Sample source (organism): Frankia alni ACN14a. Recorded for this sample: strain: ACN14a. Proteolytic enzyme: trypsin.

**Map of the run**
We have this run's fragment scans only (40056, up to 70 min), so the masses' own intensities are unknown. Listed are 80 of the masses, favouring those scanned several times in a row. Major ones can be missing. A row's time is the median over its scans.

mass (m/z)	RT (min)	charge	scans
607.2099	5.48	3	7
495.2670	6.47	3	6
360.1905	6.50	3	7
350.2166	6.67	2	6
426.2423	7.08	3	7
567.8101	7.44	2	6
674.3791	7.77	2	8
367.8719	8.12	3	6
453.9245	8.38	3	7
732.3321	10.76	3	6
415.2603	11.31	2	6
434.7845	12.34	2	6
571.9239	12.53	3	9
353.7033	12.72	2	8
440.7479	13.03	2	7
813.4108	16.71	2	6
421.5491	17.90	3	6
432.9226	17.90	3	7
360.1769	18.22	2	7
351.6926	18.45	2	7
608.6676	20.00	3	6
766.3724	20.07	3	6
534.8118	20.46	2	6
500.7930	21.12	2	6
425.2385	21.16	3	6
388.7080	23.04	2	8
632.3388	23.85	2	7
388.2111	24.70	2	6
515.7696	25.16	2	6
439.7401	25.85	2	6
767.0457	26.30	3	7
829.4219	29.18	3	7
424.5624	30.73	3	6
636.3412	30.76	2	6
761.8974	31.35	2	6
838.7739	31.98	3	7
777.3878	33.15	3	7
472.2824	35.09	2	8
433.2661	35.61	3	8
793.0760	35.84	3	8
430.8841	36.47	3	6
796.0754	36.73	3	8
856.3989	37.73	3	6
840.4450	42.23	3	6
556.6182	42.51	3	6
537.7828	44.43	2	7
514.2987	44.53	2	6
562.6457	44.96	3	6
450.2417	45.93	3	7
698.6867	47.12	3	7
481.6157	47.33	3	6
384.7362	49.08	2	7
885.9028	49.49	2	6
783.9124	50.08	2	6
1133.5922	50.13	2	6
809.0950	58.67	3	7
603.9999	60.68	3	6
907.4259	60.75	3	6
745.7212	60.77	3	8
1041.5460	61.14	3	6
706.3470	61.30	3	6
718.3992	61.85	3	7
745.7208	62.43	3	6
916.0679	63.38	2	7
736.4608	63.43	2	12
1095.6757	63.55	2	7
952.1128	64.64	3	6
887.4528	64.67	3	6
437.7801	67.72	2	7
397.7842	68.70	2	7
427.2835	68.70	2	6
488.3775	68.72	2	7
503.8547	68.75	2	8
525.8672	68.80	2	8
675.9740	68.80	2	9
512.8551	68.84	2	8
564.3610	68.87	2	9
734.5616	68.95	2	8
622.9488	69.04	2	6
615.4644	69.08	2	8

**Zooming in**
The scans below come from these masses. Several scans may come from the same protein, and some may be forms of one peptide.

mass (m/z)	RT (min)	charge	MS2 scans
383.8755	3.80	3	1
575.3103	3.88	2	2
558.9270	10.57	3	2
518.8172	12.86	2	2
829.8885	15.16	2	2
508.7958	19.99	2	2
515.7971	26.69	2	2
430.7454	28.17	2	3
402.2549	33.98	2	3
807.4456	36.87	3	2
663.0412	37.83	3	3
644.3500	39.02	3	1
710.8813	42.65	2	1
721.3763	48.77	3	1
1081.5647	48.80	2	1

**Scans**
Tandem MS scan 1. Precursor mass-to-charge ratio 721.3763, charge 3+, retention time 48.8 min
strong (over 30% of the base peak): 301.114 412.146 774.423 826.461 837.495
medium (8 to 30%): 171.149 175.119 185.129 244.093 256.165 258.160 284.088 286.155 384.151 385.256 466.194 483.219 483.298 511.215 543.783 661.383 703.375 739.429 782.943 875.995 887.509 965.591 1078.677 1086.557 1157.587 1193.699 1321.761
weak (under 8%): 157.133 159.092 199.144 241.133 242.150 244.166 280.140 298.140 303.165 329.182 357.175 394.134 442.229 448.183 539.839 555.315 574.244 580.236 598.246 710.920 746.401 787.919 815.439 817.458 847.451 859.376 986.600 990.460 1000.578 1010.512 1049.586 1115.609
Proposed peptide: [Gln->pyro-Glu]-QGDQVSSGVGADIKPGNALPLR
P(correct): 99%
Other possibilities: none in contention
From: Large ribosomal subunit protein uL2 (rplB, Q0RRR8)
Peaks accounted for: 157.133 int. AL-CO | 175.119 y1 | 185.129 int. AL | 244.093 int. DQ | 284.088 b3 | 301.114 int. GDQ | 357.175 int. GADI | 384.151 a4 | 385.256 y3 | 394.134 b4-H2O | 412.146 b4 | 483.219 a5 | 483.298 y9++ | 511.215 b5 | 539.839 y10++ | 580.236 b6-H2O | 598.246 b6 | 661.383 y13++ | 710.920 y14++ | 739.429 y15++ | 782.943 y16++ | 817.458 y17-H2O++ | 826.461 y17++ | 837.495 y8 | 875.995 y18++ | 965.591 y9 | 1078.677 y10 | 1193.699 y11 | 1321.761 y13

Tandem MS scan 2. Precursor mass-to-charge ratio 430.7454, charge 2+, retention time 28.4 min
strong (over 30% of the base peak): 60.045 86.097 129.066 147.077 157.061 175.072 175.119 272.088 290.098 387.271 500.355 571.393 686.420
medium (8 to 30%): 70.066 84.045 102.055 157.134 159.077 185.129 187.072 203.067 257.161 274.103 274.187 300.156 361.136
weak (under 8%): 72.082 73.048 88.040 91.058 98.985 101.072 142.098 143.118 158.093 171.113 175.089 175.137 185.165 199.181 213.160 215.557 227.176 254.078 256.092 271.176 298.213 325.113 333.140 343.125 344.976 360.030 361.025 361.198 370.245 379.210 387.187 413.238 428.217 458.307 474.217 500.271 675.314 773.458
Proposed peptide: SSDALIVR
P(correct): 99%
Other possibilities: none in contention
From: Large ribosomal subunit protein uL2 (rplB, Q0RRR8)
Peaks accounted for: 60.045 a1 | 72.082 immonium V | 86.097 immonium L/I | 88.040 immonium D | 147.077 a2 | 157.061 b2-H2O | 157.134 int. AL-CO | 158.093 y1-NH3 | 159.077 int. DA-CO | 175.072 b2 | 175.119 y1 | 185.129 int. AL | 185.165 int. IV-CO | 187.072 int. DA | 199.181 int. LI-CO | 203.067 int. SD | 213.160 int. IV | 227.176 int. LI | 256.092 int. SDA-H2O | 257.161 y2-NH3 | 272.088 b3-H2O | 274.103 int. SDA | 274.187 y2 | 290.098 b3 | 298.213 int. ALI | 300.156 int. DAL | 333.140 a4 | 343.125 b4-H2O | 361.136 b4 | 370.245 y3-NH3 | 387.187 int. SDAL | 387.271 y3 | 413.238 int. DALI | 474.217 b5 | 500.355 y4 | 571.393 y5 | 686.420 y6 | 773.458 y7

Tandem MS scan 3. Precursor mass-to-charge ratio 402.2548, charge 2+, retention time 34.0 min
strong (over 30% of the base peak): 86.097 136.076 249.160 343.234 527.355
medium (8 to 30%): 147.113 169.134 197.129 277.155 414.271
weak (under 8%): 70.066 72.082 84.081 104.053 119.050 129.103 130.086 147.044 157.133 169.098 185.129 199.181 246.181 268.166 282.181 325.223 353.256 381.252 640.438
Proposed peptide: YIIAPVK
P(correct): 99%
Other possibilities: none in contention
From: Large ribosomal subunit protein uL2 (rplB, Q0RRR8)
Peaks accounted for: 70.066 immonium P | 72.082 immonium V | 84.081 immonium K-NH3 | 86.097 immonium L/I | 129.103 y1-H2O | 130.086 y1-NH3 | 136.076 immonium Y | 147.113 y1 | 157.133 int. IA-CO | 169.098 int. AP | 169.134 int. PV-CO | 185.129 int. IA | 197.129 int. PV | 246.181 y2 | 249.160 a2 | 268.166 int. APV | 277.155 b2 | 282.181 int. IAP | 325.223 y3-H2O | 343.234 y3 | 381.252 int. IAPV | 414.271 y4 | 527.355 y5 | 640.438 y6

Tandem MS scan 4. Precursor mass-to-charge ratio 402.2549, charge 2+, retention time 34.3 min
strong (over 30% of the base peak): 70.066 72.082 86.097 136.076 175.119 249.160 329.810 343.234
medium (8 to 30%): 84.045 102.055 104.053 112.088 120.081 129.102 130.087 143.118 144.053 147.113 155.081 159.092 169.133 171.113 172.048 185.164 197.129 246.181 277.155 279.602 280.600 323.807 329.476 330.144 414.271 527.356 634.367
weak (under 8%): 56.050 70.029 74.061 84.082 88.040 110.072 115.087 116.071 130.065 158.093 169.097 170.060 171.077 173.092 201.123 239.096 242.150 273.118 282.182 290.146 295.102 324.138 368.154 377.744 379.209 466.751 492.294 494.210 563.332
Same precursor as scan 3 and at about the same time. The peaks in common include scan 3's b2, y1, y2, y3, y4 and y5.
Proposed peptide: YIIAPVK
P(correct): 99%
Other possibilities: none in contention
From: Large ribosomal subunit protein uL2 (rplB, Q0RRR8)
Peaks accounted for: 70.066 immonium P | 72.082 immonium V | 84.082 immonium K-NH3 | 86.097 immonium L/I | 129.102 y1-H2O | 130.087 y1-NH3 | 136.076 immonium Y | 147.113 y1 | 169.097 int. AP | 169.133 int. PV-CO | 197.129 int. PV | 246.181 y2 | 249.160 a2 | 277.155 b2 | 282.182 int. IAP | 343.234 y3 | 414.271 y4 | 527.356 y5

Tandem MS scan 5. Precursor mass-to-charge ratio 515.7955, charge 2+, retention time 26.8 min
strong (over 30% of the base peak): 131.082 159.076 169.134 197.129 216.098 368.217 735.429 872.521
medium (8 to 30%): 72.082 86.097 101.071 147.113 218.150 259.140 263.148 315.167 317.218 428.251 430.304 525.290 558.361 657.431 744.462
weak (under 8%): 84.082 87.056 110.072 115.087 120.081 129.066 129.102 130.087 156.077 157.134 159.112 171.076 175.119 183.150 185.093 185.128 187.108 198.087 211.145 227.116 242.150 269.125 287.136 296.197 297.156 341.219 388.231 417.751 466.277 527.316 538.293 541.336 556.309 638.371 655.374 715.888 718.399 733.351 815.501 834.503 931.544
Proposed peptide: SAGASVQLVAK
P(correct): 90%
Other possibilities: none in contention
From: Large ribosomal subunit protein uL2 (rplB, Q0RRR8)
Peaks accounted for: 72.082 immonium V | 84.082 immonium K-NH3 | 86.097 immonium L/I | 101.071 immonium Q | 129.066 int. AG | 129.102 y1-H2O | 130.087 y1-NH3 | 131.082 a2 | 147.113 y1 | 159.076 b2 | 159.112 int. SV-CO | 187.108 int. SV | 198.087 b3-H2O | 216.098 b3 | 218.150 y2 | 242.150 int. QL | 259.140 a4 | 269.125 b4-H2O | 287.136 b4 | 297.156 int. SVQ-H2O | 315.167 int. SVQ | 317.218 y3 | 341.219 int. VQL | 428.251 y9-NH3++ | 430.304 y4 | 541.336 y5-NH3 | 558.361 y5 | 657.431 y6 | 744.462 y7 | 815.501 y8 | 872.521 y9

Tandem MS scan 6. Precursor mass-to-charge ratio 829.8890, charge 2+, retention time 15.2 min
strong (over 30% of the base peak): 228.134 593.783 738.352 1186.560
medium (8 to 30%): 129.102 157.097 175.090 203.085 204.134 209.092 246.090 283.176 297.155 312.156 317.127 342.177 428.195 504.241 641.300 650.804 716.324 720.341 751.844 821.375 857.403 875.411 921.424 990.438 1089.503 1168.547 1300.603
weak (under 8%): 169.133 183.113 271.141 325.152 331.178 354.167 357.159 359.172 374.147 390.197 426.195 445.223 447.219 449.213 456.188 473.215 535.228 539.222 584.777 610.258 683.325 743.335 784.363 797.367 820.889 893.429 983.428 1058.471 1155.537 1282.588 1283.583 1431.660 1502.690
Proposed peptide: GVAMNPVDHPHGGGEGK
P(correct): 99%
Other possibilities: none in contention
From: Large ribosomal subunit protein uL2 (rplB, Q0RRR8)
Peaks accounted for: 129.102 a2 | 157.097 b2 | 175.090 int. AM-CO | 203.085 int. AM | 204.134 y2 | 228.134 b3 | 246.090 int. MN | 312.156 int. PVD | 317.127 int. AMN | 331.178 a4 | 359.172 b4 | 390.197 y4 | 426.195 int. NPVD | 445.223 a5 | 447.219 y5 | 449.213 int. PVDH | 456.188 b5-NH3 | 473.215 b5 | 504.241 y6 | 535.228 int. PHGGGE | 584.777 y12-H2O++ | 593.783 y12++ | 641.300 y7 | 650.804 y13++ | 683.325 int. PVDHPH | 716.324 y14++ | 720.341 y8-H2O | 738.352 y8 | 743.335 y15-NH3++ | 751.844 y15++ | 784.363 b8 | 820.889 p-H2O++ | 821.375 p-NH3++ | 857.403 y9-H2O | 875.411 y9 | 893.429 a9 | 921.424 b9 | 990.438 y10 | 1089.503 y11 | 1155.537 b11 | 1168.547 y12-H2O | 1186.560 y12 | 1282.588 y13-H2O | 1283.583 y13-NH3 | 1300.603 y13 | 1502.690 y15

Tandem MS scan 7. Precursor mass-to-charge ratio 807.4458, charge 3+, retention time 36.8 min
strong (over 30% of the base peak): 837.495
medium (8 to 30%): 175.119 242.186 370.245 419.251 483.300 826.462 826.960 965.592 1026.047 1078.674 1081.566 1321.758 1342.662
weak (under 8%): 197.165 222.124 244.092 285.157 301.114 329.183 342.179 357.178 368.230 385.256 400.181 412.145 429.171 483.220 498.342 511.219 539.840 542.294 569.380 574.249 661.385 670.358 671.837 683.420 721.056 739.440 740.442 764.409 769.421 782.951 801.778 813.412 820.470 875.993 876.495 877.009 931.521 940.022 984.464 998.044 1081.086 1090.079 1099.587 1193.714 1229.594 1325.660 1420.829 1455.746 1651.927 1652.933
Against scan 1, the neutral mass is about 258.21 Da heavier. The peaks in common include that scan's y10, y10++, y11, y13, y13++, y16++, y17++ and y18++. Shifted by that mass: that scan's b3 to 542.294 (b5 here), b4 to 670.358 (b6 here), b5 to 769.421 (b7 here).
Proposed peptide: LKQGDQVSSGVGADIKPGNALPLR
P(correct): 99%
Other possibilities: none in contention
From: Large ribosomal subunit protein uL2 (rplB, Q0RRR8)
Peaks accounted for: 175.119 y1 | 242.186 b2 | 244.092 int. DQ | 285.157 int. GVGA | 301.114 int. QGD | 357.178 int. GADI | 368.230 y3-NH3 | 370.245 b3 | 385.256 y3 | 400.181 int. GDQV | 419.251 y8++ | 429.171 int. QGDQ | 483.300 y9++ | 498.342 y4 | 539.840 y10++ | 542.294 b5 | 569.380 y5 | 661.385 y13++ | 670.358 b6 | 671.837 b14++ | 683.420 y6 | 740.442 y7 | 769.421 b7 | 782.951 y16++ | 801.778 p-NH3+++ | 820.470 y8-NH3 | 826.462 y17++ | 826.960 y17++ isotope | 837.495 y8 | 875.993 y18++ | 876.495 y18++ isotope | 931.521 y19-NH3++ | 940.022 y19++ | 965.592 y9 | 1026.047 y21++ | 1078.674 y10 | 1081.566 b11-H2O | 1090.079 y22++ | 1099.587 b11 | 1193.714 y11 | 1321.758 y13 | 1342.662 b14 | 1420.829 y14 | 1455.746 b15 | 1651.927 y17 | 1652.933 y17 isotope

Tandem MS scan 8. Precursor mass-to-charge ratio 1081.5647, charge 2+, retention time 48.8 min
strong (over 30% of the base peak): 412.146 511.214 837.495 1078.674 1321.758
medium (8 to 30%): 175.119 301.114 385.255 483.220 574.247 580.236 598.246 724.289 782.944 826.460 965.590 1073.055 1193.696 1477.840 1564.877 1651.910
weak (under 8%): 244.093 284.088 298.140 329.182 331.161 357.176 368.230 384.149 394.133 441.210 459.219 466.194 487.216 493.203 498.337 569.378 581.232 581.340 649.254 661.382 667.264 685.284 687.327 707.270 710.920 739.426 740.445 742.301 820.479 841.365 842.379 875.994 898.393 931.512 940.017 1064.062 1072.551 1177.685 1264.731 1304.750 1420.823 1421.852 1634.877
Same neutral mass as scan 1, in a different charge state and at about the same time. Recurring here: scan 1's y11, y13, y13++, y14++, y15++, y16++, y17++ and y18++.
Proposed peptide: [Gln->pyro-Glu]-QGDQVSSGVGADIKPGNALPLR
P(correct): 99%
Other possibilities: none in contention
From: Large ribosomal subunit protein uL2 (rplB, Q0RRR8)
Peaks accounted for: 175.119 y1 | 244.093 int. DQ | 284.088 b3 | 301.114 int. GDQ | 331.161 int. VSSG | 357.176 int. GADI | 368.230 y3-NH3 | 384.149 a4 | 385.255 y3 | 394.133 b4-H2O | 412.146 b4 | 483.220 a5 | 493.203 b5-H2O | 498.337 y4 | 511.214 b5 | 569.378 y5 | 580.236 b6-H2O | 598.246 b6 | 661.382 y13++ | 667.264 b7-H2O | 685.284 b7 | 710.920 y14++ | 724.289 b8-H2O | 739.426 y15++ | 740.445 y7 | 742.301 b8 | 782.944 y16++ | 826.460 y17++ | 837.495 y8 | 841.365 b9 | 875.994 y18++ | 898.393 b10 | 931.512 y19-NH3++ | 940.017 y19++ | 965.590 y9 | 1072.551 p-H2O++ | 1073.055 p-NH3++ | 1078.674 y10 | 1193.696 y11 | 1264.731 y12 | 1321.758 y13 | 1420.823 y14 | 1477.840 y15 | 1564.877 y16 | 1634.877 y17-NH3 | 1651.910 y17

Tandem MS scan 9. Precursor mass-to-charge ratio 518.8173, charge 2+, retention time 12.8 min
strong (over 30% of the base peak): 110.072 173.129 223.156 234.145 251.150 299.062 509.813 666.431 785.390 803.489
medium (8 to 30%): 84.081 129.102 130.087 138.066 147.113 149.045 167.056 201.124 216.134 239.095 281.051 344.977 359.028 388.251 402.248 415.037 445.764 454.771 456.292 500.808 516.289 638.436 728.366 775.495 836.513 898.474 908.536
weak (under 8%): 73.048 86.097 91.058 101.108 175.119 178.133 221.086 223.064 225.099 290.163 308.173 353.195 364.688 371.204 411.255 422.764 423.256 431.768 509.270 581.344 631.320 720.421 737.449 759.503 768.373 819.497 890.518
Proposed peptide: SLVRPLHSK
P(correct): 99%
Other possibilities: none in contention
From: Large ribosomal subunit protein uL2 (rplB, Q0RRR8)
Peaks accounted for: 84.081 immonium K-NH3 | 86.097 immonium L/I | 101.108 immonium K | 110.072 immonium H | 129.102 y1-H2O | 130.087 y1-NH3 | 147.113 y1 | 173.129 a2 | 201.124 b2 | 216.134 y2-H2O | 234.145 y2 | 353.195 y3-H2O | 371.204 y3 | 402.248 b7++ | 445.764 b8++ | 456.292 b4 | 509.813 p-H2O++ | 581.344 y5 | 638.436 a6 | 666.431 b6 | 720.421 y6-NH3 | 737.449 y6 | 775.495 a7 | 803.489 b7 | 836.513 y7 | 890.518 b8
Another precursor seems to contribute: HIGPDAAAQR [z=2] - 175.119 y1 | 251.150 b2 | 308.173 b3 | 516.289 y5 | 631.320 y6 | 728.366 y7 | 785.390 y8 | 898.474 y9

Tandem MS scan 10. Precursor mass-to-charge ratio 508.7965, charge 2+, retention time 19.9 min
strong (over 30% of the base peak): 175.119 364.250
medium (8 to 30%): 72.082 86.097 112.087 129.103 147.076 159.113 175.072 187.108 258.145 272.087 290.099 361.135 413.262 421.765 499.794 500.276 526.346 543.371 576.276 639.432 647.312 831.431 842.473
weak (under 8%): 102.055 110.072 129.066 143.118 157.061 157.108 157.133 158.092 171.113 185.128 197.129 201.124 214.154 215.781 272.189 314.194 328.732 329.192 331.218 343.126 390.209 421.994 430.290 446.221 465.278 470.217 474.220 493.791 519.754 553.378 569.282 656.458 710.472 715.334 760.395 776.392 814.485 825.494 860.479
Compared with scan 2, the neutral mass is about 156.10 Da heavier. Recurring here: scan 2's b2, b3, b4, b5 and y1. Shifted by that mass: that scan's y2 to 430.290 (y3 here), y3 to 543.371 (y4 here), y4 to 656.458 (y5 here).
Proposed peptide: SSDALIVRR
P(correct): 99%
Other possibilities: none in contention
From: Large ribosomal subunit protein uL2 (rplB, Q0RRR8)
Peaks accounted for: 72.082 immonium V | 86.097 immonium L/I | 112.087 immonium R-NH3 | 147.076 a2 | 157.061 b2-H2O | 157.108 y1-H2O | 157.133 int. AL-CO | 158.092 y1-NH3 | 175.072 b2 | 175.119 y1 | 185.128 int. AL | 272.087 b3-H2O | 272.189 y4++ | 290.099 b3 | 314.194 y2-NH3 | 328.732 y5++ | 331.218 y2 | 343.126 b4-H2O | 361.135 b4 | 364.250 y6++ | 413.262 y3-NH3 | 421.765 y7++ | 430.290 y3 | 465.278 y8++ | 474.220 b5 | 499.794 p-H2O++ | 500.276 p-NH3++ | 526.346 y4-NH3 | 543.371 y4 | 639.432 y5-NH3 | 656.458 y5 | 710.472 y6-NH3 | 825.494 y7-NH3 | 842.473 b8

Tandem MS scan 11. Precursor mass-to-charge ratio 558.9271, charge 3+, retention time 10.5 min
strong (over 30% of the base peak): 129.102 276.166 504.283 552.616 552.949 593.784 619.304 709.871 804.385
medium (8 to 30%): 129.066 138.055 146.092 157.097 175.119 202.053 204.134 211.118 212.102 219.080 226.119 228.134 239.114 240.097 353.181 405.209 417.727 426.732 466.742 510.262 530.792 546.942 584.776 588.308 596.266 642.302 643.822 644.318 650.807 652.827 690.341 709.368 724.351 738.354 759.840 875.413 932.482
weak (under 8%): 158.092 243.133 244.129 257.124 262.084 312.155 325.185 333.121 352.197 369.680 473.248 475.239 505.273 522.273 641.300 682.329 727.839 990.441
Against scan 6, this peptide measures about 16.00 Da heavier. Recurring here: that scan's b3, y2, y7, y8, y9, y10, y12++ and y13++. Moved by the same mass, divided by the ion's charge: scan 6's y15++ to 759.840.
Proposed peptide: GVAM[Oxidation]NPVDHPHGGGEGK
P(correct): 99%
Other possibilities: none in contention
From: Large ribosomal subunit protein uL2 (rplB, Q0RRR8)
Peaks accounted for: 129.102 a2 | 157.097 b2 | 204.134 y2 | 228.134 b3 | 312.155 int. PVD | 333.121 int. AM[Oxidation]N | 369.680 y8++ | 584.776 y12-H2O++ | 593.784 y12++ | 641.300 y7 | 650.807 y13++ | 727.839 y15-CH4SO++ | 738.354 y8 | 759.840 y15++ | 875.413 y9 | 990.441 y10
Another precursor seems to contribute: QQLEDKKNADVETR [z=3] - 175.119 y1 | 257.124 b2 | 276.166 y2 | 405.209 y3 | 619.304 y5 | 690.341 y6 | 804.385 y7 | 932.482 y8

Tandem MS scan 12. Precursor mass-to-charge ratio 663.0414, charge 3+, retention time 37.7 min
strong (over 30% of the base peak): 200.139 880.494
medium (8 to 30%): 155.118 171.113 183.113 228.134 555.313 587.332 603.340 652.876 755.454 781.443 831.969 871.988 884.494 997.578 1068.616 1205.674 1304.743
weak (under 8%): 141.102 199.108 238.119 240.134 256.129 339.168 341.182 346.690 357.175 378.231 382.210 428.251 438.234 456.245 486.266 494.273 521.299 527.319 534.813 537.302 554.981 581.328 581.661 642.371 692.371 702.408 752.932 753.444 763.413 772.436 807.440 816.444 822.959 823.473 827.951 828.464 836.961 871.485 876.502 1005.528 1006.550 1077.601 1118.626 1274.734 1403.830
Proposed peptide: NIPTGTVVHAIELRPGGGAK
P(correct): 99%
Other possibilities: none in contention
From: Large ribosomal subunit protein uL2 (rplB, Q0RRR8)
Peaks accounted for: 171.113 int. PT-CO | 199.108 int. PT | 200.139 a2 | 228.134 b2 | 238.119 int. PTG-H2O | 256.129 int. PTG | 357.175 int. PTGT | 378.231 y8++ | 456.245 int. PTGTV | 486.266 y6 | 534.813 y11++ | 554.981 y17+++ | 555.313 int. PTGTVV | 587.332 y18+++ | 603.340 y12++ | 642.371 y7 | 652.876 y13++ | 702.408 y14++ | 752.932 y15++ | 755.454 y8 | 772.436 y16-H2O++ | 781.443 y16++ | 822.959 y17-H2O++ | 828.464 b16++ | 831.969 y17++ | 871.485 y18-H2O++ | 871.988 y18-NH3++ | 880.494 y18++ | 884.494 y9 | 997.578 y10 | 1068.616 y11 | 1205.674 y12 | 1304.743 y13

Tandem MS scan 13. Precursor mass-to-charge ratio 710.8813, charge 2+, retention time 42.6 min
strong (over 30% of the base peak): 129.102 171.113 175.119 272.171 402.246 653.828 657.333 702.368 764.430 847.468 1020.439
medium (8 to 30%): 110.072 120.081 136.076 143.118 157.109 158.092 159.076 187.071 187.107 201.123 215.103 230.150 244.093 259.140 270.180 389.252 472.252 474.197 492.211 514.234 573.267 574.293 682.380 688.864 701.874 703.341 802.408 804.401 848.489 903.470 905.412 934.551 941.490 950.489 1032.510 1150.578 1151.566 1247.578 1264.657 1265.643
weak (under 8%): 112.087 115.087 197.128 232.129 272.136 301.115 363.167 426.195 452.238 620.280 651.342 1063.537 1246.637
Proposed peptide: RGASVADFVEITR
P(correct): 99%
Other possibilities: none in contention
From: Large ribosomal subunit protein uL2 (rplB, Q0RRR8)
Peaks accounted for: 112.087 immonium R-NH3 | 120.081 immonium F | 157.109 y1-H2O | 158.092 y1-NH3 | 175.119 y1 | 259.140 y2-NH3 | 389.252 y3 | 452.238 b9++ | 657.333 b7 | 701.874 p-H2O++ | 702.368 p-NH3++ | 764.430 y6 | 804.401 b8 | 903.470 b9 | 950.489 y8 | 1032.510 b10 | 1246.637 b12 | 1264.657 y12

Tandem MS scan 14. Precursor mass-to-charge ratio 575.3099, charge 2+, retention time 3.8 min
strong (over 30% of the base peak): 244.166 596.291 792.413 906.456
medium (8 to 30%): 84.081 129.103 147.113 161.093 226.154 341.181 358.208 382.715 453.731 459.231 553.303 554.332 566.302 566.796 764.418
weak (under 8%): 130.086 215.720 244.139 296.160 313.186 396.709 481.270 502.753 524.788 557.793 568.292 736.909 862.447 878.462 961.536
Proposed peptide: TSGGRHPVNPK
P(correct): 99%
Other possibilities: none in contention
From: Large ribosomal subunit protein uL2 (rplB, Q0RRR8)
Peaks accounted for: 84.081 immonium K-NH3 | 129.103 y1-H2O | 130.086 y1-NH3 | 147.113 y1 | 161.093 a2 | 226.154 y2-H2O | 244.166 y2 | 341.181 y3-NH3 | 358.208 y3 | 396.709 b8++ | 453.731 b9++ | 459.231 b5 | 481.270 y9++ | 524.788 y10++ | 554.332 y5 | 566.302 p-H2O++ | 566.796 p-NH3++ | 568.292 a6 | 596.291 b6 | 764.418 a8 | 792.413 b8 | 878.462 a9 | 906.456 b9 | 961.536 y9

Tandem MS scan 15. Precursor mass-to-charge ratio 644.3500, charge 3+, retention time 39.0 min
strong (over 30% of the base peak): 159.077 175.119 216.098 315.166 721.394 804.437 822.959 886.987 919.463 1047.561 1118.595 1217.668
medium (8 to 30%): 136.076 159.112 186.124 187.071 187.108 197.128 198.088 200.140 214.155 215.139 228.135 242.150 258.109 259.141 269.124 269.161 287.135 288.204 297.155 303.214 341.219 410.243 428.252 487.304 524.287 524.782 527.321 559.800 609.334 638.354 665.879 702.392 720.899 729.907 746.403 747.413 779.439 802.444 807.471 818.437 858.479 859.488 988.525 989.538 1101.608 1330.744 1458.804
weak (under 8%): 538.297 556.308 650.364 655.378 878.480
Relative to scan 5, this peptide measures about 900.45 Da heavier. Shared peaks include that scan's b2, b3 and b4. Moved by the same mass: scan 5's y1 to 1047.561 (y9 here), y2 to 1118.595 (y10 here), y3 to 1217.668 (y11 here), y4 to 1330.744 (y12 here), y5 to 1458.804 (y13 here).
Proposed peptide: SAGASVQLVAKDGPYAQLR
P(correct): 99%
Other possibilities: none in contention
From: Large ribosomal subunit protein uL2 (rplB, Q0RRR8)
Peaks accounted for: 136.076 immonium Y | 159.077 b2 | 159.112 int. SV-CO | 175.119 y1 | 187.108 int. SV | 198.088 b3-H2O | 200.140 int. AK | 214.155 int. QL-CO | 216.098 b3 | 228.135 int. VQ | 242.150 int. QL | 259.141 a4 | 269.124 b4-H2O | 287.135 b4 | 288.204 y2 | 297.155 int. SVQ-H2O | 315.166 int. SVQ | 341.219 int. VQL | 487.304 y4 | 524.287 y9++ | 559.800 y10++ | 609.334 y11++ | 638.354 p-H2O+++ | 650.364 y5 | 665.879 y12++ | 720.899 y13-H2O++ | 721.394 y13-NH3++ | 729.907 y13++ | 747.413 y6 | 779.439 y14++ | 804.437 y7 | 822.959 y15++ | 858.479 y16++ | 878.480 y17-NH3++ | 886.987 y17++ | 919.463 y8 | 1047.561 y9 | 1118.595 y10 | 1217.668 y11 | 1330.744 y12 | 1458.804 y13
Another precursor seems to contribute: GKLEIELTVER [z=2] - 186.124 b2 | 428.252 b4 | 746.403 y6 | 859.488 y7 | 988.525 y8

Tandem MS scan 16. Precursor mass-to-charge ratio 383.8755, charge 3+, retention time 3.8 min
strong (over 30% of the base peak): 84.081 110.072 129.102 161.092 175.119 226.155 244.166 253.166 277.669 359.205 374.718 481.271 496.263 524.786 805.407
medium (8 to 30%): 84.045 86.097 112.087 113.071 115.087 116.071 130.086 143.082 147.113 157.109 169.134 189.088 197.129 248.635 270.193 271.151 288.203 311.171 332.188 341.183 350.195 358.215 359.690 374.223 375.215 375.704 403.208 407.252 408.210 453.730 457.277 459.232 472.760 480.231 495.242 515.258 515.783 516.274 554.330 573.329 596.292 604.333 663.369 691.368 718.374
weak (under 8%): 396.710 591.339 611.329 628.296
The same neutral mass as scan 14, in a different charge state and at about the same time. Shared peaks include scan 14's b6, b8++, b9++, y1, y2, y5, y9++ and y10++.
Proposed peptide: TSGGRHPVNPK
P(correct): 99%
Other possibilities: none in contention
From: Large ribosomal subunit protein uL2 (rplB, Q0RRR8)
Peaks accounted for: 84.081 immonium K-NH3 | 110.072 immonium H | 112.087 immonium R-NH3 | 129.102 y1-H2O | 130.086 y1-NH3 | 147.113 y1 | 161.092 a2 | 169.134 int. PV-CO | 189.088 b2 | 197.129 int. PV | 226.155 y2-H2O | 244.166 y2 | 271.151 int. GGR | 277.669 y5++ | 311.171 int. PVN | 341.183 y3-NH3 | 350.195 y10+++ | 396.710 b8++ | 408.210 int. GGRH | 453.730 b9++ | 457.277 y4 | 459.232 b5 | 472.760 y9-NH3++ | 481.271 y9++ | 515.783 y10-H2O++ | 516.274 y10-NH3++ | 524.786 y10++ | 554.330 y5 | 596.292 b6

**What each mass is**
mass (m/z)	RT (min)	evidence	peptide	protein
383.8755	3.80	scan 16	TSGGRHPVNPK	rplB
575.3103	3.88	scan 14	TSGGRHPVNPK	rplB
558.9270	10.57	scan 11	GVAM[Oxidation]NPVDHPHGGGEGK	rplB
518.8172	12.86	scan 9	SLVRPLHSK	rplB
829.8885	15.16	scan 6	GVAMNPVDHPHGGGEGK	rplB
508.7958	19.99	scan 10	SSDALIVRR	rplB
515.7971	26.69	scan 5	SAGASVQLVAK	rplB
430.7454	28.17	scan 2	SSDALIVR	rplB
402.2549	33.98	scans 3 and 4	YIIAPVK	rplB
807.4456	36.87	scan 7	LKQGDQVSSGVGADIKPGNALPLR	rplB
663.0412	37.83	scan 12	NIPTGTVVHAIELRPGGGAK	rplB
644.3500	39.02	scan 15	SAGASVQLVAKDGPYAQLR	rplB
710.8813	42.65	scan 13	RGASVADFVEITR	rplB
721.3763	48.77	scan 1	[Gln->pyro-Glu]-QGDQVSSGVGADIKPGNALPLR	rplB
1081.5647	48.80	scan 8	[Gln->pyro-Glu]-QGDQVSSGVGADIKPGNALPLR	rplB

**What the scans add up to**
- Scans 1, 2, 3, 4, 5, 6, 7, 8, 9, 10, 11, 12, 13, 14, 15 and 16: 12 peptides of Large ribosomal subunit protein uL2 (rplB, Q0RRR8). These scans cover residues 14-26, 32-40, 103-153, 157-175, 222-249 and 262-270 of its 277 residues.